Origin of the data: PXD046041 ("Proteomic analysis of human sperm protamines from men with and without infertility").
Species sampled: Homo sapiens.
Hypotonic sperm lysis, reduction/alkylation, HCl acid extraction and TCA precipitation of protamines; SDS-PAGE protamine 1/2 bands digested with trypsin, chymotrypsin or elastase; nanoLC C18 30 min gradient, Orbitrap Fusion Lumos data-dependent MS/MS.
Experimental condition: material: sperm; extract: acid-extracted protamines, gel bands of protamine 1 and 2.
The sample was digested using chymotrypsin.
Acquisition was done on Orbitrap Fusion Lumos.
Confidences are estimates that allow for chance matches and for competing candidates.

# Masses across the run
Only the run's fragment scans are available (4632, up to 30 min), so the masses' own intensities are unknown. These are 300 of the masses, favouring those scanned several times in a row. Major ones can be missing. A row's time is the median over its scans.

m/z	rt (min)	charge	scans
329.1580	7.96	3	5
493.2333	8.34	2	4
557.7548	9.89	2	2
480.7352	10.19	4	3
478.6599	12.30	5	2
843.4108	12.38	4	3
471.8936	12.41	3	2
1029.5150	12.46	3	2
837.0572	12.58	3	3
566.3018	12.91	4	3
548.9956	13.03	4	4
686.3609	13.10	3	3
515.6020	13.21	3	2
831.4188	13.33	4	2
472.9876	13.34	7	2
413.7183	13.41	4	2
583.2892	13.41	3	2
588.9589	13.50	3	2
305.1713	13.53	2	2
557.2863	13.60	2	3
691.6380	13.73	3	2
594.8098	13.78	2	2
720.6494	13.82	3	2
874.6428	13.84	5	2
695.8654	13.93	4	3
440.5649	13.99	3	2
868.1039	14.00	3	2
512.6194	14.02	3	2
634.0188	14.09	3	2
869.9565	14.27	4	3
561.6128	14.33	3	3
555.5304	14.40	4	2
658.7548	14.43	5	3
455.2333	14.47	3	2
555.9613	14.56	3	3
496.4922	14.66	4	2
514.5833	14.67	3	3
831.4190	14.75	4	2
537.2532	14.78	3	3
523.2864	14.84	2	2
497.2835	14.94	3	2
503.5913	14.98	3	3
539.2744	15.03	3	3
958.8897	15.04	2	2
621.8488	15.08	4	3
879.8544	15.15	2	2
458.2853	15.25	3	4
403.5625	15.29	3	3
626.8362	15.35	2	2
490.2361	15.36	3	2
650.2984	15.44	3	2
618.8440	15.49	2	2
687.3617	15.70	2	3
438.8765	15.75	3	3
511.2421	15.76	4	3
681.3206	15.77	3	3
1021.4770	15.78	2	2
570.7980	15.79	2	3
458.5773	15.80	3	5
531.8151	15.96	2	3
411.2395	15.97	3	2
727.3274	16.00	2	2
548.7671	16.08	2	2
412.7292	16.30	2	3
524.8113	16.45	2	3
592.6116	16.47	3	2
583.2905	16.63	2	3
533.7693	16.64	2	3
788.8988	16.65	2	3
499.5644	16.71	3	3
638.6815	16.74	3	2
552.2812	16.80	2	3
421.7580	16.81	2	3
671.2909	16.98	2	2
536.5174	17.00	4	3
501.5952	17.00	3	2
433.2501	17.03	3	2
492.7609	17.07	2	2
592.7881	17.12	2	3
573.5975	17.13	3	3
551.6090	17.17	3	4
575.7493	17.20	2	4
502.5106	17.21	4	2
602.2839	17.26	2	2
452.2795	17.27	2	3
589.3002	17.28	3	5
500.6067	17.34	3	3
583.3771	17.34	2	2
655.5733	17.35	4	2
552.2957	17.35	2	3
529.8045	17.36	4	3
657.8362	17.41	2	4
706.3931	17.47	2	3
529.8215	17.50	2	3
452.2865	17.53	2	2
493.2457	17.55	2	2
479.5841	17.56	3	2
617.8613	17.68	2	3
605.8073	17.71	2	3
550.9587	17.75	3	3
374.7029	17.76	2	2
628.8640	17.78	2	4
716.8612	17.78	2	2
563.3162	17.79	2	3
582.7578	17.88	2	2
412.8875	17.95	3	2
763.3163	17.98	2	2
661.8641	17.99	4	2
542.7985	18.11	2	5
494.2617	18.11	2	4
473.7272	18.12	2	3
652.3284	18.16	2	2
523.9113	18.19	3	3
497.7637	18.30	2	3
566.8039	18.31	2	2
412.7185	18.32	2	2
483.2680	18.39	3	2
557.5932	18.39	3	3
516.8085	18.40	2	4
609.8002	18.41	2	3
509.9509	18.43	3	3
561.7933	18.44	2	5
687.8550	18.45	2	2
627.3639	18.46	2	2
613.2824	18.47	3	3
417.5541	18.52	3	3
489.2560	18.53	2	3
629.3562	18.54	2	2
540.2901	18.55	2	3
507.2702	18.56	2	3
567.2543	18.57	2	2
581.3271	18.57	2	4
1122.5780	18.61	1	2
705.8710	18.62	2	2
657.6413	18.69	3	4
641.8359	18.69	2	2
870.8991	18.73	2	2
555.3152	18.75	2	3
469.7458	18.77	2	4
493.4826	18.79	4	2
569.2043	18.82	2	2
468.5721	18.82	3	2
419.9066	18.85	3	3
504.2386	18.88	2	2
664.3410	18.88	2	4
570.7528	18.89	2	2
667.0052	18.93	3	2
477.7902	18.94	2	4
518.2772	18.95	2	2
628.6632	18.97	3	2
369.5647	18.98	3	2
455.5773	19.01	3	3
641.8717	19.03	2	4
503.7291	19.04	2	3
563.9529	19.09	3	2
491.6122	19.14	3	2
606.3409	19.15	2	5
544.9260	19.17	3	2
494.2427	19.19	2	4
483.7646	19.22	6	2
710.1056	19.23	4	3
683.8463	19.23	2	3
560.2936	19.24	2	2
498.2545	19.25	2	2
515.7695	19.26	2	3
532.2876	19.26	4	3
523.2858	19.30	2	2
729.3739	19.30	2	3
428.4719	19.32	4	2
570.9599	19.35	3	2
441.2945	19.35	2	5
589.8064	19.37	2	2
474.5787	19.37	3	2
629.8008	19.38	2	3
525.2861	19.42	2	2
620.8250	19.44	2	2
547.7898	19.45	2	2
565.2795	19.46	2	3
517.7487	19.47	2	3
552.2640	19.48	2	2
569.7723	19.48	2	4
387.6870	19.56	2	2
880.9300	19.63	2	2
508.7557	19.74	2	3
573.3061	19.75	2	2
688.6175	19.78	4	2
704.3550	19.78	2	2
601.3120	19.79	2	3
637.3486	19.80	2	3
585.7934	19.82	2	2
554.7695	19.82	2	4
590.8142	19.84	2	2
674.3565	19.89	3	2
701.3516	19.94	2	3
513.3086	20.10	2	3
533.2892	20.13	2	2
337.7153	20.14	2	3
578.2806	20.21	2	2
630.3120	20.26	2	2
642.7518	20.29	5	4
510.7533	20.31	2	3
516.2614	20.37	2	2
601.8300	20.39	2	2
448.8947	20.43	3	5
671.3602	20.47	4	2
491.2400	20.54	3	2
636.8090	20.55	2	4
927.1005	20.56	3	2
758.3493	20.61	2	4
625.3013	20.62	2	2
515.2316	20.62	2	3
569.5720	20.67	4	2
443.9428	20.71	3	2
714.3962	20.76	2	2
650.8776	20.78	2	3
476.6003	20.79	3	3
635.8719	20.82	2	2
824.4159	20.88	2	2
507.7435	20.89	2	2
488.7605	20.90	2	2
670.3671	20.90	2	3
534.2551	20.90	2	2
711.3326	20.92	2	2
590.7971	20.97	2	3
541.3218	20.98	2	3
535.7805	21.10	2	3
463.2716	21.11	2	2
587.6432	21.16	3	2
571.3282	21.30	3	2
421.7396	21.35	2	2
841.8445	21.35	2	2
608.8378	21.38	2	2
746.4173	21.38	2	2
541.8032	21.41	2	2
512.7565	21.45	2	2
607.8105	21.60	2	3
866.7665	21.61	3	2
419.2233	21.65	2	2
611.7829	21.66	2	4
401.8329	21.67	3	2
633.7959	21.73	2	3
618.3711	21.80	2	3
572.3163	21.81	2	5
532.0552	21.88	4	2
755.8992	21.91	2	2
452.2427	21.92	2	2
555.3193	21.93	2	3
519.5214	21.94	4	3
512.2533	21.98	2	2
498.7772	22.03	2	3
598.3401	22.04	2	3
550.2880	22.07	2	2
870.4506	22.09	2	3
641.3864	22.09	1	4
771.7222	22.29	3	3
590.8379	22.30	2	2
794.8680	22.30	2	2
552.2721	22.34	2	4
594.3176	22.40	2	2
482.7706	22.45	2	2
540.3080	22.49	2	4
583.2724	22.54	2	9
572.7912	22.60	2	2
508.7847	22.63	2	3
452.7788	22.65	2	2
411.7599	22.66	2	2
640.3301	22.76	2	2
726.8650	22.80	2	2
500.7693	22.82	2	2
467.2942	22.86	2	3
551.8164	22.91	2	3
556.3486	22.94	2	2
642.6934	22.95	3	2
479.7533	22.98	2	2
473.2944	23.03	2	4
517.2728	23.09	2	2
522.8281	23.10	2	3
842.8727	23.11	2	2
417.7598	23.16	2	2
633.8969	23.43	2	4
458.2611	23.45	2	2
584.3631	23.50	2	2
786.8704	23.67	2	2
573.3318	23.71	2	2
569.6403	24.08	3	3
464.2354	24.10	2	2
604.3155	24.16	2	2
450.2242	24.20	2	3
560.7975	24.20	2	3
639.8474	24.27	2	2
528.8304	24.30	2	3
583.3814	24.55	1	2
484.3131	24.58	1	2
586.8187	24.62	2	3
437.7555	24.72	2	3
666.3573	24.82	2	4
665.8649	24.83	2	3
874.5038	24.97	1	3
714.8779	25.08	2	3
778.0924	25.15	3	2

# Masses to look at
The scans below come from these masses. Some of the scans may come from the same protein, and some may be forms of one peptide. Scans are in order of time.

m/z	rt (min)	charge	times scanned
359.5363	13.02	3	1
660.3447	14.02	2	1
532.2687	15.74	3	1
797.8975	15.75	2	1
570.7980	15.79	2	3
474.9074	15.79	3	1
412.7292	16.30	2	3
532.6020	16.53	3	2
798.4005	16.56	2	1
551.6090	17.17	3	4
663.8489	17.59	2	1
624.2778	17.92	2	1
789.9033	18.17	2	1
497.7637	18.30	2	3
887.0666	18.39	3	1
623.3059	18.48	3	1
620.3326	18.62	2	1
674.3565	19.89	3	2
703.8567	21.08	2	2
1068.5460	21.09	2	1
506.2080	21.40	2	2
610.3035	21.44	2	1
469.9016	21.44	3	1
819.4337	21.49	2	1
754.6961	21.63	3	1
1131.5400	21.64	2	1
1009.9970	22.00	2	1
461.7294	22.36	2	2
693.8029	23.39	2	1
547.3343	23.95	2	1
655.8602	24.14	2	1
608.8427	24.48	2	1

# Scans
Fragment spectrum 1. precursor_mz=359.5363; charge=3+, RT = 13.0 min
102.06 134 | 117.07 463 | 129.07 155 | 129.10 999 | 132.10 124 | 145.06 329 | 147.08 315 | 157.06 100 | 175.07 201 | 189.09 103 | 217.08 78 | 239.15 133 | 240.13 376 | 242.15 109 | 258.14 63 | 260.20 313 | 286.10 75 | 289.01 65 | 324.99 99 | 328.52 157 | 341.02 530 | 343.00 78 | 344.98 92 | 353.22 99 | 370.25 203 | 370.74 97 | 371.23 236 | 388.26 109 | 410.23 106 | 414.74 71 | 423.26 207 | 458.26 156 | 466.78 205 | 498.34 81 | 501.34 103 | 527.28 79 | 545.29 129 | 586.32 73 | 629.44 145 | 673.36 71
Rank 1: GSSSEKIQKL, 99%
From: Chymotrypsinogen A (P00766, Bos taurus), a common contaminant
Peak identities: 102.06: imm(E) | 117.07: a2 | 132.10: y1 | 145.06: b2 | 260.20: y2 | 370.25: y3-H2O | 370.74: y6-H2O²⁺ | 371.23: y3-NH3 | 388.26: y3 | 414.74: y7-NH3²⁺ | 423.26: y7²⁺ | 458.26: y8-NH3²⁺ | 466.78: y8²⁺ | 498.34: int KIQK | 501.34: y4 | 629.44: y5

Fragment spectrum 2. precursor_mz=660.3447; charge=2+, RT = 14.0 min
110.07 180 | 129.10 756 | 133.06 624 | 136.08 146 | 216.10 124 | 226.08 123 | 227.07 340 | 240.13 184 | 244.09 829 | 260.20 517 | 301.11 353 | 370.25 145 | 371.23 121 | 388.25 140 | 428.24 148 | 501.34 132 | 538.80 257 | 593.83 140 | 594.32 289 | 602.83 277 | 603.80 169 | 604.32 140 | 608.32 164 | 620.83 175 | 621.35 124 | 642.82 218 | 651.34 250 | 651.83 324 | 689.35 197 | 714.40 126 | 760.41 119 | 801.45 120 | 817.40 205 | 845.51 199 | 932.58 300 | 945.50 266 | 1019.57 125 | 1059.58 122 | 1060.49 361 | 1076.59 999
Relative to scan 1, this peptide measures about 243.09 Da heavier. Shared peaks include that scan's y2, y3 and y4.
Rank 1: DQGSSSEKIQKL, 99%
From: Chymotrypsinogen A (P00766, Bos taurus), a common contaminant
Peak identities: 216.10: a2 | 226.08: b2-H2O | 227.07: b2-NH3 | 244.09: b2 | 260.20: y2 | 301.11: b3 | 370.25: y3-H2O | 371.23: y3-NH3 | 388.25: y3 | 501.34: y4 | 538.80: y10²⁺ | 593.83: y11-H2O²⁺ | 594.32: y11-NH3²⁺ | 602.83: y11²⁺ | 651.34: p-H2O²⁺ | 651.83: p-NH3²⁺ | 845.51: y7 | 1019.57: y9 | 1060.49: b10 | 1076.59: y10

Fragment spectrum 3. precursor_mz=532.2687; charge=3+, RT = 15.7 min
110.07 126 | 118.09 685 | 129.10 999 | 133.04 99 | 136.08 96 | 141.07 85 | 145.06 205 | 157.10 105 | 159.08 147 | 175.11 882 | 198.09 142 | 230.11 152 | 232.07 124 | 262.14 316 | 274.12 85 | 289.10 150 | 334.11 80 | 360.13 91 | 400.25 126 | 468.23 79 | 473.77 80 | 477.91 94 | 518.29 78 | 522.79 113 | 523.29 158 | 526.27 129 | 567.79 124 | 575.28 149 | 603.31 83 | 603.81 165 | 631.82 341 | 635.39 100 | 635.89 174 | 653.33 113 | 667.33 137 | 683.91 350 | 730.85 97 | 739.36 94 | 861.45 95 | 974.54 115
Rank 1: GTKIKDAM[Oxidation]IC[Carbamidomethyl]AGASGV, 99%
From: Chymotrypsinogen A (P00766, Bos taurus), a common contaminant
Peak identities: 118.09: y1 | 133.04: imm(C(cam)) | 141.07: b2-H2O | 145.06: int SG | 157.10: y2-H2O | 159.08: b2 | 175.11: y2 | 232.07: int C[Carbamidomethyl]A | 262.14: y3 | 274.12: int IC[Carbamidomethyl] | 289.10: int C[Carbamidomethyl]AG | 334.11: int DAM[Oxidation] | 360.13: int C[Carbamidomethyl]AGA | 400.25: b4 | 526.27: p-H2O³⁺ | 567.79: b10²⁺ | 603.31: b11²⁺ | 631.82: b12²⁺ | 667.33: b13²⁺ | 730.85: b15-NH3²⁺ | 739.36: b15²⁺ | 861.45: b8 | 974.54: b9

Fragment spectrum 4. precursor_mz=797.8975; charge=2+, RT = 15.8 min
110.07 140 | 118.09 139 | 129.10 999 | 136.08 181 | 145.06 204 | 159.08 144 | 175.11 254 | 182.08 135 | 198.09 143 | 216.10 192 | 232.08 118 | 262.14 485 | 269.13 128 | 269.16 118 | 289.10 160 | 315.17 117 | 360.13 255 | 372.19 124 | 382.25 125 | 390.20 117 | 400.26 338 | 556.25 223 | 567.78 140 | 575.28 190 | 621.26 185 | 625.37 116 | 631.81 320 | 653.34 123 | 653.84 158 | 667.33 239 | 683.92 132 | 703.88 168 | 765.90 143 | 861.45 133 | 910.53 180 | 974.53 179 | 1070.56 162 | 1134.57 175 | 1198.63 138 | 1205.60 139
Same neutral mass as scan 3, in a different charge state and at about the same time. The peaks in common include scan 3's b8, b9, b10²⁺, b12²⁺, b13²⁺, y1, y2 and y3.
Rank 1: GTKIKDAM[Oxidation]IC[Carbamidomethyl]AGASGV, 99%
From: Chymotrypsinogen A (P00766, Bos taurus), a common contaminant
Peak identities: 118.09: y1 | 145.06: int SG | 159.08: b2 | 175.11: y2 | 198.09: int GAS-H2O | 216.10: int GAS | 232.08: int C[Carbamidomethyl]A | 262.14: y3 | 269.16: b3-H2O | 289.10: int C[Carbamidomethyl]AG | 315.17: y4-H2O | 360.13: int C[Carbamidomethyl]AGA | 372.19: y5-H2O | 382.25: b4-H2O | 390.20: y5 | 400.26: b4 | 567.78: b10²⁺ | 621.26: y7 | 625.37: b6-H2O | 631.81: b12²⁺ | 667.33: b13²⁺ | 765.90: p-CH4SO²⁺ | 861.45: b8 | 910.53: b9-CH4SO | 974.53: b9 | 1070.56: b10-CH4SO | 1134.57: b10 | 1198.63: b12-CH4SO | 1205.60: b11

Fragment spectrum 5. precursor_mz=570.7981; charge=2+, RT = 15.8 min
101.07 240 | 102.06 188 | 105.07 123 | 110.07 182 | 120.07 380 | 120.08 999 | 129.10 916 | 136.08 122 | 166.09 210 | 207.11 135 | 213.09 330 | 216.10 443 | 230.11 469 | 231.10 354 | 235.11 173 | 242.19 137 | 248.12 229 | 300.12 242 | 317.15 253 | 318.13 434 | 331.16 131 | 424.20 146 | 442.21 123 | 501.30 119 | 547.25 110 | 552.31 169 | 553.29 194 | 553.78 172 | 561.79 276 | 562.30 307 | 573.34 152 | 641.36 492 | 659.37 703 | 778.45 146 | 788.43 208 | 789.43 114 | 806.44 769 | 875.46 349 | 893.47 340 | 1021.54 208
Rank 1: KLSTAASFSQT, 99%
From: Chymotrypsinogen A (P00766, Bos taurus), a common contaminant
Peak identities: 101.07: imm(Q) | 102.06: y1-H2O | 120.07: y1 | 120.08: imm(F) | 207.11: int SF-CO | 216.10: int SQ | 230.11: y2-H2O | 231.10: y2-NH3 | 235.11: int SF | 242.19: b2 | 248.12: y2 | 317.15: y3-H2O | 318.13: y3-NH3 | 331.16: int STAA | 501.30: b5 | 561.79: p-H2O²⁺ | 562.30: p-H2O²⁺+i | 641.36: b7-H2O | 659.37: b7 | 778.45: a8 | 788.43: b8-H2O | 806.44: b8 | 875.46: b9-H2O | 893.47: b9 | 1021.54: b10

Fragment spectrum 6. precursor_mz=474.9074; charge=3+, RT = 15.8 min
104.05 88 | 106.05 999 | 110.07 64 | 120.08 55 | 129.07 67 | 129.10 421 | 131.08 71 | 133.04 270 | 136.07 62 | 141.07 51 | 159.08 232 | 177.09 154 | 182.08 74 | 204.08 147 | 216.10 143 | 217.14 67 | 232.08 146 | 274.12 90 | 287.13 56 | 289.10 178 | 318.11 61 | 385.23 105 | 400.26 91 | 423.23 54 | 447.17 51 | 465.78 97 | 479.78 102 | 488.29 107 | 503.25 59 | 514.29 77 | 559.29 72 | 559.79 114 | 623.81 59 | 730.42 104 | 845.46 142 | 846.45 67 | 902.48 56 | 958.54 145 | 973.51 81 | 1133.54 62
Rank 1: GTKIKDAMIC[Carbamidomethyl]AGAS, 99%
From: Chymotrypsinogen A (P00766, Bos taurus), a common contaminant
Peak identities: 104.05: imm(M) | 106.05: y1 | 129.07: int AG | 131.08: a2 | 133.04: imm(C(cam)) | 141.07: b2-H2O | 159.08: b2 | 177.09: y2 | 204.08: int C[Carbamidomethyl]A-CO | 216.10: y3-H2O | 232.08: int C[Carbamidomethyl]A | 274.12: int IC[Carbamidomethyl] | 287.13: y4-H2O | 289.10: int C[Carbamidomethyl]AG | 318.11: int DAM | 400.26: b4 | 423.23: b8²⁺ | 447.17: y5-H2O | 479.78: b9²⁺ | 559.79: b10²⁺ | 623.81: b12²⁺ | 845.46: b8 | 958.54: b9

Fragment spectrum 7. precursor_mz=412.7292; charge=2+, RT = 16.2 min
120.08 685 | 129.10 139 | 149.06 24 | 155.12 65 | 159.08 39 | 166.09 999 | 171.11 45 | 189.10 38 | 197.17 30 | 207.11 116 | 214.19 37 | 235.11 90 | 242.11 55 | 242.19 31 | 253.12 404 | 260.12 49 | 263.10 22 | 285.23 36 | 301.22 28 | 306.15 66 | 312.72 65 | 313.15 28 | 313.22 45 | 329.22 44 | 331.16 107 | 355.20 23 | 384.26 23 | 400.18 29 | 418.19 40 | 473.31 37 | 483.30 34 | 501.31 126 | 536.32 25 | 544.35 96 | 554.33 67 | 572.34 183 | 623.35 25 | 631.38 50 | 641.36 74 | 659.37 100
Relative to scan 5, this peptide measures about 316.14 Da lighter. Shared peaks include that scan's b2, b5 and b7.
Rank 1: KLSTAASF, 99%
From: Chymotrypsinogen A (P00766, Bos taurus), a common contaminant
Peak identities: 120.08: imm(F) | 159.08: int AS | 166.09: y1 | 214.19: a2 | 235.11: y2-H2O | 242.11: int STA-H2O | 242.19: b2 | 253.12: y2 | 260.12: int STA | 301.22: a3 | 306.15: y3-H2O | 329.22: b3 | 331.16: int STAA | 473.31: a5 | 483.30: b5-H2O | 501.31: b5 | 544.35: a6 | 554.33: b6-H2O | 572.34: b6 | 631.38: a7 | 641.36: b7-H2O | 659.37: b7

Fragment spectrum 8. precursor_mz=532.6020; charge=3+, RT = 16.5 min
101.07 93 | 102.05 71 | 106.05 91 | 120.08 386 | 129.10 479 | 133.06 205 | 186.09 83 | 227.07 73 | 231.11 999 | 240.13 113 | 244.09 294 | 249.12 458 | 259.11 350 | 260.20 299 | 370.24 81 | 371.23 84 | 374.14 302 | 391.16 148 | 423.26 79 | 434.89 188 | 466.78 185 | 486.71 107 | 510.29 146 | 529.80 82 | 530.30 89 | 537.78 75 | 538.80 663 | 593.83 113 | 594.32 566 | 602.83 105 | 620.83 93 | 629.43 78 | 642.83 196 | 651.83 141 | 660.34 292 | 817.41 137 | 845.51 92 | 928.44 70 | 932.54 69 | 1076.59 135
Relative to scan 2, this peptide measures about 276.11 Da heavier. The peaks in common include scan 2's y2, y7, y10, y10²⁺ and y11²⁺.
Rank 1: EFDQGSSSEKIQKL, 99%
From: Chymotrypsinogen A (P00766, Bos taurus), a common contaminant
Peak identities: 101.07: imm(Q) | 102.05: a1 | 120.08: imm(F) | 244.09: int DQ | 249.12: a2 | 259.11: b2-H2O | 260.20: y2 | 370.24: y3-H2O | 371.23: y3-NH3 | 374.14: b3-H2O | 391.16: int FDQ | 423.26: y7²⁺ | 466.78: y8²⁺ | 510.29: y9²⁺ | 529.80: y10-H2O²⁺ | 530.30: y10-NH3²⁺ | 538.80: y10²⁺ | 593.83: y11-H2O²⁺ | 594.32: y11-NH3²⁺ | 602.83: y11²⁺ | 629.43: y5 | 651.83: y12-NH3²⁺ | 660.34: y12²⁺ | 845.51: y7 | 932.54: y8 | 1076.59: y10

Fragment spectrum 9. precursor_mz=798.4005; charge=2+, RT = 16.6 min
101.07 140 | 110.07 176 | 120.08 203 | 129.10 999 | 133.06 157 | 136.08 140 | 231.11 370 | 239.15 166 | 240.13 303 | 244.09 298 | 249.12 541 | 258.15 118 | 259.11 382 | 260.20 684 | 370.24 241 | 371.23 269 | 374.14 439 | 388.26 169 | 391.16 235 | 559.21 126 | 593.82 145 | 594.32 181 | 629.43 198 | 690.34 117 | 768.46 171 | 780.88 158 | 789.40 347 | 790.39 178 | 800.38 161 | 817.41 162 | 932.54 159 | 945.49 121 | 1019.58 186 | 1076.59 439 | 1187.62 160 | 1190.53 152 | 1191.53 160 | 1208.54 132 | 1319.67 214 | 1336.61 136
Same neutral mass as scan 8, at another charge and at about the same time. The peaks in common include scan 8's y2, y5, y8 and y10.
Rank 1: EFDQGSSSEKIQKL, 99%
From: Chymotrypsinogen A (P00766, Bos taurus), a common contaminant
Peak identities: 101.07: imm(Q) | 120.08: imm(F) | 240.13: int EK-H2O | 244.09: int DQ | 249.12: a2 | 258.15: int EK | 259.11: b2-H2O | 260.20: y2 | 370.24: y3-H2O | 371.23: y3-NH3 | 374.14: b3-H2O | 388.26: y3 | 391.16: int FDQ | 559.21: b5-H2O | 593.82: y11-H2O²⁺ | 594.32: y11-NH3²⁺ | 629.43: y5 | 789.40: p-H2O²⁺ | 932.54: y8 | 1019.58: y9 | 1076.59: y10 | 1187.62: y11-NH3 | 1190.53: b11-H2O | 1191.53: b11-H2O+i | 1208.54: b11 | 1319.67: y12 | 1336.61: b12

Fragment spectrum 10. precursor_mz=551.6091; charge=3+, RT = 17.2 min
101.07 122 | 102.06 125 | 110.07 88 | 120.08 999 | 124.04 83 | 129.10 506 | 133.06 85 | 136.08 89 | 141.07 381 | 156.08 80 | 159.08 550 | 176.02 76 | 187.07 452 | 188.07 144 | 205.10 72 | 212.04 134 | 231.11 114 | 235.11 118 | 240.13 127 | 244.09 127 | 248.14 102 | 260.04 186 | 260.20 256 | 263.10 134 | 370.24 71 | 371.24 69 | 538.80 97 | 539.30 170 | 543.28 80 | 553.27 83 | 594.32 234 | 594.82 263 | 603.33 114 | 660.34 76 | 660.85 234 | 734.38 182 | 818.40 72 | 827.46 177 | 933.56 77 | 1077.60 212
Against scan 8, the neutral mass is about 57.02 Da heavier. Recurring here: that scan's y2, y10²⁺ and y12²⁺.
Rank 1: GEFDQGSSSEKIQKL, 90%
From: Chymotrypsinogen A (P00766, Bos taurus), a common contaminant
Peak identities: 101.07: imm(Q) | 102.06: imm(E) | 120.08: imm(F) | 159.08: a2 | 187.07: b2 | 260.20: y2 | 370.24: y3-H2O | 371.24: y3-NH3 | 538.80: y10²⁺ | 594.32: y11-NH3²⁺ | 594.82: y11-NH3²⁺+i | 660.34: y12²⁺

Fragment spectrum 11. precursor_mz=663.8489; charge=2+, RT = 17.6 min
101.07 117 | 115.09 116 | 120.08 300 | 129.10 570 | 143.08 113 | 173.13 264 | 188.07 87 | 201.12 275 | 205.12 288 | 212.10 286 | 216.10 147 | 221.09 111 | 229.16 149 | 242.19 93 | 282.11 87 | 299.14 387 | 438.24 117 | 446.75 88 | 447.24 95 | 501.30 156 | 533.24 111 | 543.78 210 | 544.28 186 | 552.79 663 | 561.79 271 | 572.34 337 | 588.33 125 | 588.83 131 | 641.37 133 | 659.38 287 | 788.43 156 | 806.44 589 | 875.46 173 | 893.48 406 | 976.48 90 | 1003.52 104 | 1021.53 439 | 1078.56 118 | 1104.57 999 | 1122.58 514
Against scan 5, this peptide measures about 186.10 Da heavier. The peaks in common include scan 5's b2, b5, b7, b8, b9 and b10.
Rank 1: KLSTAASFSQTVS, 99%
From: Chymotrypsinogen A (P00766, Bos taurus), a common contaminant
Peak identities: 101.07: imm(Q) | 115.09: int AA-CO | 120.08: imm(F) | 143.08: int AA | 173.13: int LS-CO | 201.12: int LS | 205.12: y2 | 216.10: int SQ | 242.19: b2 | 438.24: b9-H2O²⁺ | 447.24: b9²⁺ | 501.30: b5 | 552.79: b11-H2O²⁺ | 561.79: b11²⁺ | 572.34: b6 | 641.37: b7-H2O | 659.38: b7 | 788.43: b8-H2O | 806.44: b8 | 875.46: b9-H2O | 893.48: b9 | 1003.52: b10-H2O | 1021.53: b10 | 1104.57: b11-H2O | 1122.58: b11

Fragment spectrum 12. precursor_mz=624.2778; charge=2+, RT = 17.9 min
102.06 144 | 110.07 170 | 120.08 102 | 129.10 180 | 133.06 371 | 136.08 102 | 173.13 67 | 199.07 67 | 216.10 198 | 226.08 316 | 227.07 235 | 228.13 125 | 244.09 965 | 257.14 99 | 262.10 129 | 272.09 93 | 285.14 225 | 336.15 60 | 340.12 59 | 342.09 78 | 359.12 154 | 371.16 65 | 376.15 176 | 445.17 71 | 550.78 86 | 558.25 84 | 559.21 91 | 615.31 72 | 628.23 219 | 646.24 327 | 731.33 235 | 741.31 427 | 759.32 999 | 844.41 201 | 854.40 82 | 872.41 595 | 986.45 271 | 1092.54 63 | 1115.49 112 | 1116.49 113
Rank 1: HFC[Carbamidomethyl]GGSLINEN, 99%
From: Chymotrypsinogen A (P00766, Bos taurus), a common contaminant
Peak identities: 102.06: imm(E) | 110.07: imm(H) | 120.08: imm(F) | 133.06: y1 | 228.13: int IN | 244.09: y2-H2O | 257.14: a2 | 262.10: y2 | 285.14: b2 | 359.12: y3-NH3 | 371.16: b7-H2O²⁺ | 376.15: y3 | 445.17: b3 | 558.25: b10²⁺ | 559.21: b5 | 628.23: b6-H2O | 646.24: b6 | 731.33: a7 | 741.31: b7-H2O | 759.32: b7 | 854.40: b8-H2O | 872.41: b8 | 986.45: b9 | 1115.49: b10 | 1116.49: b10+i

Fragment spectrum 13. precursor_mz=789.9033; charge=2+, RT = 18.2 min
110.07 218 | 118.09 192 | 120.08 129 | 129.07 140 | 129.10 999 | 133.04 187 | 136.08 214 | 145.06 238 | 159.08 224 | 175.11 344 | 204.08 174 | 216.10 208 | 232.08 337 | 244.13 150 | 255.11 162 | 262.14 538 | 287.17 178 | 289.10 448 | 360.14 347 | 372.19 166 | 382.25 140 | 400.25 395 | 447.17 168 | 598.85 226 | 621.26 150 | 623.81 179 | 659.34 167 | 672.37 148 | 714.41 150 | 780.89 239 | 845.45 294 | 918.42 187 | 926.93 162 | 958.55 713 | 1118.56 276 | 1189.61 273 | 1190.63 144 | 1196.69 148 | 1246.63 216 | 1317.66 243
Against scan 4, the neutral mass is about 15.99 Da lighter. The peaks in common include scan 4's b2, b4, y1, y2, y3 and y7. Moved by the same mass, divided by the ion's charge: that scan's b8 to 845.45, b9 to 958.55, b10 to 1118.56, b11 to 1189.61, b12²⁺ to 623.81.
Rank 1: GTKIKDAMIC[Carbamidomethyl]AGASGV, 99%
From: Chymotrypsinogen A (P00766, Bos taurus), a common contaminant
Peak identities: 118.09: y1 | 129.07: int AG | 133.04: imm(C(cam)) | 145.06: int SG | 159.08: b2 | 175.11: y2 | 204.08: int C[Carbamidomethyl]A-CO | 216.10: int GAS | 232.08: int C[Carbamidomethyl]A | 244.13: y3-H2O | 262.14: y3 | 287.17: b3 | 289.10: int C[Carbamidomethyl]AG | 360.14: int C[Carbamidomethyl]AGA | 372.19: y5-H2O | 382.25: b4-H2O | 400.25: b4 | 621.26: y7 | 623.81: b12²⁺ | 659.34: b13²⁺ | 714.41: b7 | 780.89: p-H2O²⁺ | 845.45: b8 | 918.42: y10-H2O | 958.55: b9 | 1118.56: b10 | 1189.61: b11 | 1246.63: b12 | 1317.66: b13

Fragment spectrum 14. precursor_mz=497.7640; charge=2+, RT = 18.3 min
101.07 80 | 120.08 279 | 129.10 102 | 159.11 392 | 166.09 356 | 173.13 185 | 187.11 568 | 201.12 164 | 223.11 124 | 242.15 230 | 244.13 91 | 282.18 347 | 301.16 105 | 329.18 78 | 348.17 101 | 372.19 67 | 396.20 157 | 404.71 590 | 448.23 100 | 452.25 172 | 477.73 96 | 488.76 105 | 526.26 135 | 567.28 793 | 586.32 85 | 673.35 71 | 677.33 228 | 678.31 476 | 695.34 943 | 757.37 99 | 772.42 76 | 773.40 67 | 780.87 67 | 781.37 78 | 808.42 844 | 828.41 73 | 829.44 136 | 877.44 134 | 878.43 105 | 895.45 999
Rank 1: VSLQDKTGF, 99%
From: Chymotrypsinogen A (P00766, Bos taurus) (or a close relative), a common contaminant
Peak identities: 101.07: imm(Q) | 120.08: imm(F) | 159.11: a2 | 166.09: y1 | 173.13: int SL-CO | 187.11: b2 | 201.12: int SL | 223.11: y2 | 242.15: int LQ | 244.13: int DK | 282.18: b3-H2O | 329.18: int SLQ | 348.17: y6²⁺ | 372.19: int QDK | 396.20: y7-NH3²⁺ | 404.71: y7²⁺ | 448.23: y8²⁺ | 452.25: y4 | 488.76: p-H2O²⁺ | 526.26: b5-NH3 | 567.28: y5 | 677.33: y6-H2O | 678.31: y6-NH3 | 695.34: y6 | 772.42: b7 | 808.42: y7 | 829.44: b8 | 877.44: y8-H2O | 878.43: y8-NH3 | 895.45: y8

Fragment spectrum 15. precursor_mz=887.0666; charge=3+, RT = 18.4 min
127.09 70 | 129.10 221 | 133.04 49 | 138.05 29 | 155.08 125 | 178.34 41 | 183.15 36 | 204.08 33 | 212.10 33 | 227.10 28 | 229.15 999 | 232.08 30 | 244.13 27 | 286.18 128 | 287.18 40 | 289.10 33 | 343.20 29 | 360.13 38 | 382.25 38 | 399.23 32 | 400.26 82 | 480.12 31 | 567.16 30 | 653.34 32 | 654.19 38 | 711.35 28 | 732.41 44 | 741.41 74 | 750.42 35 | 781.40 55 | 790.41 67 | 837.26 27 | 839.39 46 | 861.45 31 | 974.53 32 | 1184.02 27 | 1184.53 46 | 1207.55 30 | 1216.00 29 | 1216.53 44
Compared with scan 3, this peptide measures about 1064.39 Da heavier. Shared peaks include that scan's b4, b8 and b9.
Rank 1: GTKIKDAM[Oxidation]IC[Carbamidomethyl]AGASGVSSC[Carbamidomethyl]M[Oxidation]GDSGGPL, 90%
From: Chymotrypsinogen A (P00766, Bos taurus), a common contaminant
Peak identities: 127.09: int GP-CO | 133.04: imm(C(cam)) | 155.08: int GP | 212.10: int GGP | 229.15: y2 | 232.08: int C[Carbamidomethyl]A | 244.13: int KD | 286.18: y3 | 287.18: b3 | 289.10: int C[Carbamidomethyl]AG | 343.20: y4 | 360.13: int C[Carbamidomethyl]AGA | 382.25: b4-H2O | 400.26: b4 | 480.12: int C[Carbamidomethyl]M[Oxidation]GD | 861.45: b8 | 974.53: b9 | 1216.00: b25²⁺

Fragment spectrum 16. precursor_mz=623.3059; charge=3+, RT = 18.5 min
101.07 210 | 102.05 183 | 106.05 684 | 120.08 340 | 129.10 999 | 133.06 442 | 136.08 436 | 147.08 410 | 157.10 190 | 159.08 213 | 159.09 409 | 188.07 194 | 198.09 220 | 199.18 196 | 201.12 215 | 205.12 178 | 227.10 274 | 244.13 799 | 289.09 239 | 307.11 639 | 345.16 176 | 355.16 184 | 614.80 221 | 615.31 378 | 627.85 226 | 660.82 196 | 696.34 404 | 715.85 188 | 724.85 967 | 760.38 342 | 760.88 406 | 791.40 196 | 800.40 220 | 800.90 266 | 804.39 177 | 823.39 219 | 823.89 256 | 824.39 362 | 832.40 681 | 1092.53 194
Rank 1: WGTKIKDAM[Oxidation]IC[Carbamidomethyl]AGASGVS, 90%
From: Chymotrypsinogen A (P00766, Bos taurus), a common contaminant
Peak identities: 106.05: y1 | 129.10: int GV-CO | 157.10: int GV | 159.08: int GT | 159.09: imm(W) | 205.12: y2 | 244.13: y3-H2O | 289.09: int C[Carbamidomethyl]AG | 345.16: b3 | 660.82: b11²⁺ | 696.34: b12²⁺ | 715.85: b13-H2O²⁺ | 724.85: b13²⁺ | 760.38: b14²⁺ | 804.39: y16-NH3²⁺ | 823.39: b16-H2O²⁺ | 823.89: b16-NH3²⁺ | 824.39: b16-NH3²⁺+i | 832.40: b16²⁺

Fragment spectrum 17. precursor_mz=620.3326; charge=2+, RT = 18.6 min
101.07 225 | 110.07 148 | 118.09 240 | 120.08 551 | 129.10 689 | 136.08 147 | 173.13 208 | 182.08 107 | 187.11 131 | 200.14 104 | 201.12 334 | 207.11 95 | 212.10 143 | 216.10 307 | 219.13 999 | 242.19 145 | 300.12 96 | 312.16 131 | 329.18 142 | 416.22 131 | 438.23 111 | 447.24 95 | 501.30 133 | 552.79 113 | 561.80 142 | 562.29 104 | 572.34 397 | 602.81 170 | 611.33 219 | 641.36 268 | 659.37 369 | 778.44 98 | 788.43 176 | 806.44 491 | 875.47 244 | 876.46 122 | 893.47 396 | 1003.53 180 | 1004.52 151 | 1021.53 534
Compared with scan 11, the neutral mass is about 87.03 Da lighter. The peaks in common include scan 11's b5, b6, b7, b8, b9, b9²⁺, b10 and b11²⁺. Moved by the same mass: scan 11's y2 to 118.09 (y1 here).
Rank 1: KLSTAASFSQTV, 99%
From: Chymotrypsinogen A (P00766, Bos taurus), a common contaminant
Peak identities: 101.07: imm(Q) | 118.09: y1 | 120.08: imm(F) | 201.12: y2-H2O | 216.10: int SQ | 219.13: y2 | 242.19: b2 | 329.18: y3-H2O | 416.22: y4-H2O | 438.23: b9-H2O²⁺ | 447.24: b9²⁺ | 501.30: b5 | 552.79: b11-H2O²⁺ | 561.80: b11²⁺ | 572.34: b6 | 611.33: p-H2O²⁺ | 641.36: b7-H2O | 659.37: b7 | 788.43: b8-H2O | 806.44: b8 | 875.47: b9-H2O | 893.47: b9 | 1003.53: b10-H2O | 1004.52: b10-NH3 | 1021.53: b10

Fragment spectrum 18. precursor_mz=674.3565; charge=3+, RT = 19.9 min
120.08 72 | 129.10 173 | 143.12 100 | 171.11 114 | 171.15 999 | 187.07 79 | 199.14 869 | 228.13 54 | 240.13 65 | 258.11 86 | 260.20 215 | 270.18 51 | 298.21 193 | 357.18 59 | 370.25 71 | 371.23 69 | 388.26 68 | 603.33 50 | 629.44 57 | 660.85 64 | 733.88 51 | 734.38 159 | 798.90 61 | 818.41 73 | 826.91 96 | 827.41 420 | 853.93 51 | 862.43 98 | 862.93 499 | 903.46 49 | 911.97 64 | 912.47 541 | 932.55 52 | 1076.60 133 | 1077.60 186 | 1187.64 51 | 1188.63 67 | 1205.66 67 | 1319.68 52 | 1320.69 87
Against scan 9, this peptide measures about 425.26 Da heavier. Recurring here: that scan's y2, y3, y5, y10 and y12.
Rank 1: VVVAGEFDQGSSSEKIQKL, 99%
From: Chymotrypsinogen A (P00766, Bos taurus), a common contaminant
Peak identities: 120.08: imm(F) | 143.12: int VA-CO | 171.11: int VA | 171.15: a2 | 187.07: int GE | 199.14: b2 | 228.13: int VAG | 258.11: int AGE | 260.20: y2 | 270.18: int VVA | 298.21: b3 | 357.18: int VAGE | 370.25: y3-H2O | 371.23: y3-NH3 | 388.26: y3 | 629.44: y5 | 733.88: y13²⁺ | 826.91: y15²⁺ | 862.43: y16²⁺ | 903.46: y17-NH3²⁺ | 911.97: y17²⁺ | 1076.60: y10 | 1187.64: y11-NH3 | 1188.63: y11-NH3+i | 1319.68: y12

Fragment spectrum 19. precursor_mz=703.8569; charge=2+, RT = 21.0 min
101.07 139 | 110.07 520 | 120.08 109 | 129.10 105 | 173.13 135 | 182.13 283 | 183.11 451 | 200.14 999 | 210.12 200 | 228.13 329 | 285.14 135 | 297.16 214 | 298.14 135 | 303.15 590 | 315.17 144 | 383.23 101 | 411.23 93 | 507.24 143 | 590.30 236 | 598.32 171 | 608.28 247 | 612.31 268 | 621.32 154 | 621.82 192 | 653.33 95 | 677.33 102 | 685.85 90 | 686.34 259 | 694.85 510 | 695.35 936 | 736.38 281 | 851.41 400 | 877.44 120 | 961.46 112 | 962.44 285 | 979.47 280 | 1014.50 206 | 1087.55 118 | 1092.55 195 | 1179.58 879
Rank 1: QVSLQDKTGFHF, 99%
From: Chymotrypsinogen A (P00766, Bos taurus) (or a close relative), a common contaminant
Peak identities: 101.07: a1 | 110.07: imm(H) | 120.08: imm(F) | 200.14: a2 | 210.12: b2-H2O | 228.13: b2 | 285.14: y2-H2O | 297.16: b3-H2O | 298.14: b3-NH3 | 303.15: y2 | 315.17: b3 | 411.23: b4-NH3 | 507.24: y4 | 590.30: y10²⁺ | 608.28: y5 | 612.31: b11-H2O²⁺ | 621.32: b11²⁺ | 621.82: b11²⁺+i | 653.33: b6-H2O | 694.85: p-H2O²⁺ | 695.35: p-NH3²⁺ | 736.38: y6 | 851.41: y7 | 961.46: y8-H2O | 962.44: y8-NH3 | 979.47: y8 | 1087.55: b10-NH3 | 1092.55: y9 | 1179.58: y10

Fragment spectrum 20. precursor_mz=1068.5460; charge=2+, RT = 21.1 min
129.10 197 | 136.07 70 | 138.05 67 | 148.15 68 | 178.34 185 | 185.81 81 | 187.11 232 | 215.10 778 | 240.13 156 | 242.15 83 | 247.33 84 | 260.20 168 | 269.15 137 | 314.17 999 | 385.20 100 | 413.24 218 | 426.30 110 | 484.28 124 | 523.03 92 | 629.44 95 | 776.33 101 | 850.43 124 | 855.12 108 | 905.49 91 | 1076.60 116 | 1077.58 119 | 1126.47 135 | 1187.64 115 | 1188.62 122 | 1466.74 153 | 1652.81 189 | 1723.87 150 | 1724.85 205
Compared with scan 18, the neutral mass is about 115.03 Da heavier. Shared peaks include scan 18's y2, y5 and y10. Moved by the same mass: scan 18's b2 to 314.17 (b3 here), b3 to 413.24 (b4 here).
Rank 1: DVVVAGEFDQGSSSEKIQKL, 90%
From: Chymotrypsinogen A (P00766, Bos taurus), a common contaminant
Peak identities: 187.11: a2 | 215.10: b2 | 242.15: int IQ | 260.20: y2 | 314.17: b3 | 413.24: b4 | 484.28: b5 | 629.44: y5 | 1076.60: y10 | 1187.64: y11-NH3 | 1466.74: y13 | 1652.81: y15

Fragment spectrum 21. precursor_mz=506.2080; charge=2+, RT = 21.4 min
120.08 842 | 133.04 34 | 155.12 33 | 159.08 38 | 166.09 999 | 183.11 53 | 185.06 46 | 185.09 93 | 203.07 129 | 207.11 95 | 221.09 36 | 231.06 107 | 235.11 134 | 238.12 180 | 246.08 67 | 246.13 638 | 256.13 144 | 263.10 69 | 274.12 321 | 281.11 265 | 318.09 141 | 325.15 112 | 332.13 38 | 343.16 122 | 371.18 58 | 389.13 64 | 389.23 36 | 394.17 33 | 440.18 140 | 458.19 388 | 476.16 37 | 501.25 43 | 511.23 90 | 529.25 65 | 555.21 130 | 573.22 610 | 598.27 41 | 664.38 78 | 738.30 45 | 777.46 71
Rank 1: C[Carbamidomethyl]LPSASDDF, 99%
From: Chymotrypsinogen A (P00766, Bos taurus), a common contaminant
Peak identities: 120.08: imm(F) | 133.04: a1 | 159.08: int SA | 166.09: y1 | 185.06: int SD-H2O | 185.09: int PS | 203.07: int SD | 231.06: int DD | 238.12: int PSA-H2O | 246.13: a2 | 256.13: int PSA | 263.10: y2-H2O | 274.12: b2 | 281.11: y2 | 318.09: int SDD | 343.16: int PSAS | 371.18: b3 | 389.13: int ASDD | 458.19: int PSASD | 511.23: b5-H2O | 529.25: b5 | 573.22: int PSASDD | 598.27: b6-H2O | 738.30: y7

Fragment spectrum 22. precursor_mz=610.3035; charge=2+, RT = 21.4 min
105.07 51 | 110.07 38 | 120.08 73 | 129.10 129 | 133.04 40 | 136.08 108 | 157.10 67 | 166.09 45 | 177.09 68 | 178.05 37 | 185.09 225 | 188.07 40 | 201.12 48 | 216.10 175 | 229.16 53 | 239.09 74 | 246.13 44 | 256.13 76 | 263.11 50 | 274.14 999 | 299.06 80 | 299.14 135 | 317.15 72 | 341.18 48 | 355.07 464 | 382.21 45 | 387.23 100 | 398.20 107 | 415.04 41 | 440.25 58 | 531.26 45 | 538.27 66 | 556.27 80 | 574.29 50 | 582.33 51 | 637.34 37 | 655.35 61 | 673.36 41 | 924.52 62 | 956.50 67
Rank 1: SQTVSAVC[Carbamidomethyl]LPSA, 99%
From: Chymotrypsinogen A (P00766, Bos taurus) (or a close relative), a common contaminant
Peak identities: 133.04: imm(C(cam)) | 157.10: int PS-CO | 177.09: y2 | 185.09: int PS | 201.12: int TV | 216.10: b2 | 256.13: y3-H2O | 274.14: y3 | 299.14: b3-H2O | 317.15: b3 | 387.23: y4 | 398.20: b4-H2O | 556.27: b6-H2O | 574.29: b6 | 655.35: b7-H2O | 673.36: b7

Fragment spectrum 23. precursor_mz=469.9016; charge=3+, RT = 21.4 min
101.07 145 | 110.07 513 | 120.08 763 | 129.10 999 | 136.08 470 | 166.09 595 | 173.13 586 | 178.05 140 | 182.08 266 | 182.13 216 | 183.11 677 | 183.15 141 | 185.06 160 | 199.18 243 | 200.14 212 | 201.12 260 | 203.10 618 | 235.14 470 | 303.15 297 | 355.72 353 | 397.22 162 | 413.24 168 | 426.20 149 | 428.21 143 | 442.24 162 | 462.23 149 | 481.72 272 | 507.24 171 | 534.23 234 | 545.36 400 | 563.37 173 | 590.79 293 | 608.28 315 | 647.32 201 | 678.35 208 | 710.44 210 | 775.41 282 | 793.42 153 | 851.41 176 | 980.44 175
Compared with scan 19, the neutral mass is about 0.98 Da heavier. Shared peaks include scan 19's y2, y4, y5 and y7. Moved by the same mass, divided by the ion's charge: that scan's y8 to 980.44, y10²⁺ to 590.79.
Rank 1: QVSLQ[Deamidated]DKTGFHF, 95%
From: Chymotrypsinogen A (P00766, Bos taurus) (or a close relative), a common contaminant
Peak identities: 101.07: a1 | 110.07: imm(H) | 120.08: imm(F) | 166.09: y1 | 200.14: a2 | 303.15: y2 | 426.20: y7²⁺ | 481.72: y8-H2O²⁺ | 507.24: y4 | 590.79: y10²⁺ | 608.28: y5 | 851.41: y7 | 980.44: y8

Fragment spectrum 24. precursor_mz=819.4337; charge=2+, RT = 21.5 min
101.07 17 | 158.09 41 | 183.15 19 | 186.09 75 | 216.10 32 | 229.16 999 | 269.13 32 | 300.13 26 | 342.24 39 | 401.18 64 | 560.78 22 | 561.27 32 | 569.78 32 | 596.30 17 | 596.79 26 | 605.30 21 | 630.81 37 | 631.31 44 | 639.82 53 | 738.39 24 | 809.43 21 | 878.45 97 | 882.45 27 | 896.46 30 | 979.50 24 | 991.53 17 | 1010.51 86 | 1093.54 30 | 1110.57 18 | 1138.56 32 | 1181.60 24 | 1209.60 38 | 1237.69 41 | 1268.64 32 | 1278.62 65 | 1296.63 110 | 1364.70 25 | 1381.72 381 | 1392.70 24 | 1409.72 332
Rank 1: NANTPDRLQQASLPL, 99%
From: Chymotrypsinogen A (P00766, Bos taurus), a common contaminant
Peak identities: 101.07: imm(Q) | 158.09: a2 | 186.09: b2 | 216.10: int NT | 229.16: y2 | 300.13: b3 | 342.24: y3 | 401.18: b4 | 560.78: b10-H2O²⁺ | 561.27: b10-NH3²⁺ | 569.78: b10²⁺ | 596.30: b11-H2O²⁺ | 596.79: b11-NH3²⁺ | 605.30: b11²⁺ | 639.82: b12-H2O²⁺ | 738.39: int PDRLQQ | 882.45: b8 | 1010.51: b9 | 1110.57: a10 | 1138.56: b10 | 1181.60: a11 | 1209.60: b11 | 1237.69: y11 | 1268.64: a12 | 1278.62: b12-H2O | 1296.63: b12 | 1381.72: a13 | 1392.70: b13-NH3 | 1409.72: b13

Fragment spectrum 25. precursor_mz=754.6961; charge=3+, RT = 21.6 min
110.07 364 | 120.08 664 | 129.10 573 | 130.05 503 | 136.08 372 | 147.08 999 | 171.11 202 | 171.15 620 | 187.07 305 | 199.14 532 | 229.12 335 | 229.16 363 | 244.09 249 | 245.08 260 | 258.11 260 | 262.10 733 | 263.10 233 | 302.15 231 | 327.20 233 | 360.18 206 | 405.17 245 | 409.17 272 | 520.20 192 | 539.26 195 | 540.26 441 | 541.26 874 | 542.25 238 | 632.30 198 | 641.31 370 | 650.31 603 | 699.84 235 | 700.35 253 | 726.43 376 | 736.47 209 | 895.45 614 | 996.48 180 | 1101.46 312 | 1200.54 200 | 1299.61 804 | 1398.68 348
Rank 1: VVTAAHC[Carbamidomethyl]GVTTSDVVVAGEFDQ, 90%
From: Chymotrypsinogen A (P00766, Bos taurus), a common contaminant
Peak identities: 110.07: imm(H) | 120.08: imm(F) | 130.05: y1-NH3 | 147.08: y1 | 171.11: int VA | 171.15: a2 | 187.07: int GE | 199.14: b2 | 244.09: y2-H2O | 245.08: y2-NH3 | 258.11: int AGE | 262.10: y2 | 263.10: int FD | 327.20: int VVAG | 409.17: y3 | 520.20: y4-H2O | 641.31: b13-H2O²⁺ | 650.31: b13²⁺ | 699.84: b14²⁺ | 700.35: b14²⁺+i | 895.45: b9 | 1299.61: b13 | 1398.68: b14

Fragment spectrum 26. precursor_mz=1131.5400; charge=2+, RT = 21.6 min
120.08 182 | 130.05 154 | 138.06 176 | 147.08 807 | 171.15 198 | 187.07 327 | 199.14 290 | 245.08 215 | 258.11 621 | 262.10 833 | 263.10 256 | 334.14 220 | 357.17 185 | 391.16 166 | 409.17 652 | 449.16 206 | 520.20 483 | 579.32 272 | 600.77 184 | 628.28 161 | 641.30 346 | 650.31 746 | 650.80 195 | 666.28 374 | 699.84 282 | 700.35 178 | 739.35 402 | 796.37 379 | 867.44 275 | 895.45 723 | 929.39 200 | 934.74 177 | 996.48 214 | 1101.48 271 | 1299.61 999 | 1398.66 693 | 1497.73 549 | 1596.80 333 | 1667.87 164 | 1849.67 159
Same neutral mass as scan 25, at another charge and at about the same time. Recurring here: that scan's b9, b13, b13²⁺, b14, b14²⁺, y1, y2 and y3.
Rank 1: VVTAAHC[Carbamidomethyl]GVTTSDVVVAGEFDQ, 99%
From: Chymotrypsinogen A (P00766, Bos taurus), a common contaminant
Peak identities: 120.08: imm(F) | 130.05: y1-NH3 | 147.08: y1 | 171.15: a2 | 187.07: int GE | 199.14: b2 | 245.08: y2-NH3 | 258.11: int AGE | 262.10: y2 | 334.14: int GEF | 357.17: int VAGE | 391.16: y3-H2O | 409.17: y3 | 520.20: y4-H2O | 579.32: b6 | 641.30: b13-H2O²⁺ | 650.31: b13²⁺ | 666.28: y6 | 699.84: b14²⁺ | 739.35: b7 | 796.37: b8 | 895.45: b9 | 996.48: b10 | 1299.61: b13 | 1398.66: b14 | 1497.73: b15 | 1596.80: b16 | 1667.87: b17

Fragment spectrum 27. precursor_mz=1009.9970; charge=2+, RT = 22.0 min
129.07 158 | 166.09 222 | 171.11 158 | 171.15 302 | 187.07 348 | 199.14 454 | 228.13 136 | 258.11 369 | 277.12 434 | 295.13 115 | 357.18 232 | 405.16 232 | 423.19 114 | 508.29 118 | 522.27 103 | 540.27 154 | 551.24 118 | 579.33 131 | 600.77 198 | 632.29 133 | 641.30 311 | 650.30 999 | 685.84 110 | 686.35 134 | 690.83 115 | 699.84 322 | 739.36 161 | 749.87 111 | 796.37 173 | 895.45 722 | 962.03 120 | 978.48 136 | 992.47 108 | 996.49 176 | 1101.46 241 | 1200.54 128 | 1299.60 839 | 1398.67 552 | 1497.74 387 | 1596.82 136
Compared with scan 26, the neutral mass is about 243.09 Da lighter. The peaks in common include scan 26's b9, b10, b13, b13²⁺, b14, b14²⁺, b15 and b16. Shifted by that mass: scan 26's y3 to 166.09 (y1 here), y6 to 423.19 (y4 here).
Rank 1: VVTAAHC[Carbamidomethyl]GVTTSDVVVAGEF, 98%
From: Chymotrypsinogen A (P00766, Bos taurus), a common contaminant
Peak identities: 129.07: int AG | 166.09: y1 | 171.11: int VA | 171.15: a2 | 187.07: int GE | 199.14: b2 | 228.13: int VAG | 258.11: int AGE | 277.12: y2-H2O | 295.13: y2 | 357.18: int VAGE | 405.16: int TTSD | 423.19: y4 | 540.27: b11-H2O²⁺ | 579.33: b6 | 641.30: b13-H2O²⁺ | 650.30: b13²⁺ | 690.83: b14-H2O²⁺ | 699.84: b14²⁺ | 739.36: b7 | 796.37: b8 | 895.45: b9 | 978.48: b10-H2O | 996.49: b10 | 1299.60: b13 | 1398.67: b14 | 1497.74: b15 | 1596.82: b16

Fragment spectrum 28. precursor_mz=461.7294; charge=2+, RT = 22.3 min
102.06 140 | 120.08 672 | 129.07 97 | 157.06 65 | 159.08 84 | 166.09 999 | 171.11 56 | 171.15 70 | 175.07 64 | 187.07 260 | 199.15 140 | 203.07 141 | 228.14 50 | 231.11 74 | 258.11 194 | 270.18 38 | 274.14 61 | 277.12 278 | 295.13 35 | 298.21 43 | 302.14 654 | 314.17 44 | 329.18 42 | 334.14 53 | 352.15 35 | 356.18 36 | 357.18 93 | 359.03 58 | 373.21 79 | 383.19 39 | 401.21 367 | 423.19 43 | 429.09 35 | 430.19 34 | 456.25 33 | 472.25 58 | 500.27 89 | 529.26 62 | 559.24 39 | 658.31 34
Relative to scan 27, the neutral mass is about 1096.54 Da lighter. Shared peaks include scan 27's y1, y2 and y4. Shifted by that mass: that scan's b13 to 203.07 (b2 here), b14 to 302.14 (b3 here), b15 to 401.21 (b4 here), b16 to 500.27 (b5 here).
Rank 1: SDVVVAGEF, 99%
From: Chymotrypsinogen A (P00766, Bos taurus) (or a close relative), a common contaminant
Peak identities: 102.06: imm(E) | 120.08: imm(F) | 129.07: int AG | 159.08: int GE-CO | 166.09: y1 | 171.11: int VA | 171.15: int VV-CO | 175.07: a2 | 187.07: int GE | 199.15: int VV | 203.07: b2 | 228.14: int VAG | 258.11: int AGE | 270.18: int VVA | 274.14: a3 | 277.12: y2-H2O | 295.13: y2 | 298.21: int VVV | 302.14: b3 | 314.17: int DVV | 334.14: y3-H2O | 352.15: y3 | 357.18: int VAGE | 373.21: a4 | 383.19: b4-H2O | 401.21: b4 | 423.19: y4 | 500.27: b5

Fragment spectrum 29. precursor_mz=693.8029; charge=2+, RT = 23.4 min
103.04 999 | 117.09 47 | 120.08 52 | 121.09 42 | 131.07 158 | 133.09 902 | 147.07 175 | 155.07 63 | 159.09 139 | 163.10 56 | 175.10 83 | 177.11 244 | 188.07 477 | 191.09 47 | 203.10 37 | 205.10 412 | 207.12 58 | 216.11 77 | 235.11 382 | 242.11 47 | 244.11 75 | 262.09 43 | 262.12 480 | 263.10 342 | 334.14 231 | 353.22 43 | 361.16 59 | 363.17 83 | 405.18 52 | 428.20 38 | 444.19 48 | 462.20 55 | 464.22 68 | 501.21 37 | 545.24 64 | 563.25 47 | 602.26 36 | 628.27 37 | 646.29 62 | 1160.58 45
Rank 1: DFAAGTTC[Carbamidomethyl]VTTGW, 99%
From: Chymotrypsinogen A (P00766, Bos taurus), a common contaminant
Peak identities: 120.08: imm(F) | 159.09: imm(W) | 205.10: y1 | 235.11: a2 | 244.11: y2-H2O | 262.12: y2 | 263.10: b2 | 334.14: b3 | 361.16: int TC[Carbamidomethyl]V | 363.17: y3 | 405.18: b4 | 444.19: b5-H2O | 462.20: b5 | 464.22: y4 | 545.24: b6-H2O | 563.25: b6 | 646.29: b7-H2O

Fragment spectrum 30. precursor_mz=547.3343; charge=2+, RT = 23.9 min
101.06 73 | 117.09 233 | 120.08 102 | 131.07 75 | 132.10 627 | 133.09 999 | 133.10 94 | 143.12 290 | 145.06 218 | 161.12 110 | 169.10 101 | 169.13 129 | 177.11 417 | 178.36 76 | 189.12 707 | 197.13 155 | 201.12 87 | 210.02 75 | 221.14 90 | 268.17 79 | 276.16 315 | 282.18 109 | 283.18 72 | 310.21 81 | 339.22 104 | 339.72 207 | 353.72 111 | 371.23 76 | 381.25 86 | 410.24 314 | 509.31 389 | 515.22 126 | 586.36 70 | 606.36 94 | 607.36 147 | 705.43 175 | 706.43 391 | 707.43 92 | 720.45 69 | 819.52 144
Rank 1: VPAIQPVLSGL, 99%
From: Chymotrypsinogen A (P00766, Bos taurus), a common contaminant
Peak identities: 132.10: y1 | 169.13: a2 | 189.12: y2 | 197.13: b2 | 268.17: b3 | 276.16: y3 | 282.18: int PAI | 310.21: int PVL | 371.23: y4-H2O | 381.25: b4 | 410.24: int PAIQ | 509.31: b5 | 606.36: b6 | 705.43: b7

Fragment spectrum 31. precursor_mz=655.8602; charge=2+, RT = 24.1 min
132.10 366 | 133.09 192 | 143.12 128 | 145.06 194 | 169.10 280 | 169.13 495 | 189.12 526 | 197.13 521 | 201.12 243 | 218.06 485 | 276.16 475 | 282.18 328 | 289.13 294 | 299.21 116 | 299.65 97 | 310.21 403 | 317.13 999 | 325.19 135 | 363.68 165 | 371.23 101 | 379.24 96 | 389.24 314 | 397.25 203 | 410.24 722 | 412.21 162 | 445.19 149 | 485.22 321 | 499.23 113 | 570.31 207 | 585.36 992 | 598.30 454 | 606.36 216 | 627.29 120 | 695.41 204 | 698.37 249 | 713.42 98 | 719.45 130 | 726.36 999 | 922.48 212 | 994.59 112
Compared with scan 30, this peptide measures about 217.05 Da heavier. The peaks in common include scan 30's y1, y2 and y3. Shifted by that mass: scan 30's b3 to 485.22 (b5 here), b4 to 598.30 (b6 here), b5 to 726.36 (b7 here), b7 to 922.48 (b9 here).
Rank 1: C[Carbamidomethyl]GVPAIQPVLSGL, 99%
From: Chymotrypsinogen A (P00766, Bos taurus), a common contaminant
Peak identities: 132.10: y1 | 145.06: int SG | 169.10: int PA | 169.13: int VP-CO | 189.12: y2 | 197.13: int VP | 201.12: int LS | 218.06: b2 | 276.16: y3 | 282.18: int PAI | 289.13: a3 | 310.21: int PVL | 317.13: b3 | 325.19: int QPV | 371.23: y4-H2O | 389.24: y4 | 397.25: int PVLS | 410.24: int PAIQ | 485.22: b5 | 570.31: a6 | 585.36: y6 | 598.30: b6 | 606.36: int PAIQPV | 695.41: y7-H2O | 698.37: a7 | 713.42: y7 | 726.36: b7 | 922.48: b9 | 994.59: y10

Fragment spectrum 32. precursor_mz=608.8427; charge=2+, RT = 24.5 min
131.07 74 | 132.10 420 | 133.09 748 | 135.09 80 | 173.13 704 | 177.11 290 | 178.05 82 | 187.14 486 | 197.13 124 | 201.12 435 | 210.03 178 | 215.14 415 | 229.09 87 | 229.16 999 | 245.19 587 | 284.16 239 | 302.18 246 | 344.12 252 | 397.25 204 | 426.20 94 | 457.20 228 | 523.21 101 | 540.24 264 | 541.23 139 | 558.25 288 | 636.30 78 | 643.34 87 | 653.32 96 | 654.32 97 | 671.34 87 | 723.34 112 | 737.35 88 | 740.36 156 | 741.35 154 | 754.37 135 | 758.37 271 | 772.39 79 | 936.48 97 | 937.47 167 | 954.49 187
Rank 1: SLTINNDITLL, 99%
From: Chymotrypsinogen A (P00766, Bos taurus), a common contaminant
Peak identities: 132.10: y1 | 173.13: a2 | 201.12: b2 | 245.19: y2 | 284.16: b3-H2O | 302.18: b3 | 344.12: int NND | 397.25: b4-H2O | 457.20: int INND | 643.34: b6 | 740.36: b7-H2O | 741.35: b7-NH3 | 758.37: b7 | 954.49: b9-H2O

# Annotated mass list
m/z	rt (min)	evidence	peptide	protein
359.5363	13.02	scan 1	GSSSEKIQKL	Chymotrypsinogen A (P00766) of Bos taurus, a contaminant
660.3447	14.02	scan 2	DQGSSSEKIQKL	Chymotrypsinogen A (P00766) of Bos taurus, a contaminant
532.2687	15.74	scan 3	GTKIKDAM[Oxidation]IC[Carbamidomethyl]AGASGV	Chymotrypsinogen A (P00766) of Bos taurus, a contaminant
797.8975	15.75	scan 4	GTKIKDAM[Oxidation]IC[Carbamidomethyl]AGASGV	Chymotrypsinogen A (P00766) of Bos taurus, a contaminant
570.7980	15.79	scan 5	KLSTAASFSQT	Chymotrypsinogen A (P00766) of Bos taurus, a contaminant
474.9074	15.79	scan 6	GTKIKDAMIC[Carbamidomethyl]AGAS	Chymotrypsinogen A (P00766) of Bos taurus, a contaminant
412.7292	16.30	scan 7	KLSTAASF	Chymotrypsinogen A (P00766) of Bos taurus, a contaminant
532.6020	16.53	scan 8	EFDQGSSSEKIQKL	Chymotrypsinogen A (P00766) of Bos taurus, a contaminant
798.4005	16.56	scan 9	EFDQGSSSEKIQKL	Chymotrypsinogen A (P00766) of Bos taurus, a contaminant
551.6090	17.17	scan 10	GEFDQGSSSEKIQKL	Chymotrypsinogen A (P00766) of Bos taurus, a contaminant
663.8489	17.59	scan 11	KLSTAASFSQTVS	Chymotrypsinogen A (P00766) of Bos taurus, a contaminant
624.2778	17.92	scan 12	HFC[Carbamidomethyl]GGSLINEN	Chymotrypsinogen A (P00766) of Bos taurus, a contaminant
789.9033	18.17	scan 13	GTKIKDAMIC[Carbamidomethyl]AGASGV	Chymotrypsinogen A (P00766) of Bos taurus, a contaminant
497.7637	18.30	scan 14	VSLQDKTGF	Chymotrypsinogen A (P00766) of Bos taurus (or a close relative), a contaminant
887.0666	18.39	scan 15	GTKIKDAM[Oxidation]IC[Carbamidomethyl]AGASGVSSC[Carbamidomethyl]M[Oxidation]GDSGGPL	Chymotrypsinogen A (P00766) of Bos taurus, a contaminant
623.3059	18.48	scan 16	WGTKIKDAM[Oxidation]IC[Carbamidomethyl]AGASGVS	Chymotrypsinogen A (P00766) of Bos taurus, a contaminant
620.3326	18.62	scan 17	KLSTAASFSQTV	Chymotrypsinogen A (P00766) of Bos taurus, a contaminant
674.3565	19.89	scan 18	VVVAGEFDQGSSSEKIQKL	Chymotrypsinogen A (P00766) of Bos taurus, a contaminant
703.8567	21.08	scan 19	QVSLQDKTGFHF	Chymotrypsinogen A (P00766) of Bos taurus (or a close relative), a contaminant
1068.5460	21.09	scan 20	DVVVAGEFDQGSSSEKIQKL	Chymotrypsinogen A (P00766) of Bos taurus, a contaminant
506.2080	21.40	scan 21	C[Carbamidomethyl]LPSASDDF	Chymotrypsinogen A (P00766) of Bos taurus, a contaminant
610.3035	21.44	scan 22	SQTVSAVC[Carbamidomethyl]LPSA	Chymotrypsinogen A (P00766) of Bos taurus (or a close relative), a contaminant
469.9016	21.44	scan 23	QVSLQ[Deamidated]DKTGFHF	Chymotrypsinogen A (P00766) of Bos taurus (or a close relative), a contaminant
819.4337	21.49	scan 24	NANTPDRLQQASLPL	Chymotrypsinogen A (P00766) of Bos taurus, a contaminant
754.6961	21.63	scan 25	VVTAAHC[Carbamidomethyl]GVTTSDVVVAGEFDQ	Chymotrypsinogen A (P00766) of Bos taurus, a contaminant
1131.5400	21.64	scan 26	VVTAAHC[Carbamidomethyl]GVTTSDVVVAGEFDQ	Chymotrypsinogen A (P00766) of Bos taurus, a contaminant
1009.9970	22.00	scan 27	VVTAAHC[Carbamidomethyl]GVTTSDVVVAGEF	Chymotrypsinogen A (P00766) of Bos taurus, a contaminant
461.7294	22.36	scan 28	SDVVVAGEF	Chymotrypsinogen A (P00766) of Bos taurus (or a close relative), a contaminant
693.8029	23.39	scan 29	DFAAGTTC[Carbamidomethyl]VTTGW	Chymotrypsinogen A (P00766) of Bos taurus, a contaminant
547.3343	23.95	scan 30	VPAIQPVLSGL	Chymotrypsinogen A (P00766) of Bos taurus, a contaminant
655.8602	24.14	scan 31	C[Carbamidomethyl]GVPAIQPVLSGL	Chymotrypsinogen A (P00766) of Bos taurus, a contaminant
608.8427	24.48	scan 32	SLTINNDITLL	Chymotrypsinogen A (P00766) of Bos taurus, a contaminant

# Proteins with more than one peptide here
- Scans 1, 2, 3, 4, 5, 6, 7, 8, 9, 10, 11, 12, 13, 14, 15, 16, 17, 18, 19, 20, 21, 22, 23, 24, 25, 26, 27, 28, 29, 30, 31 and 32: 27 peptides of Chymotrypsinogen A (P00766, Bos taurus), a common contaminant. These scans cover residues 1-13, 30-50, 52-83, 96-141, 148-162 and 172-199 of its 245 residues. 4 of the peptides could also come from a close relative.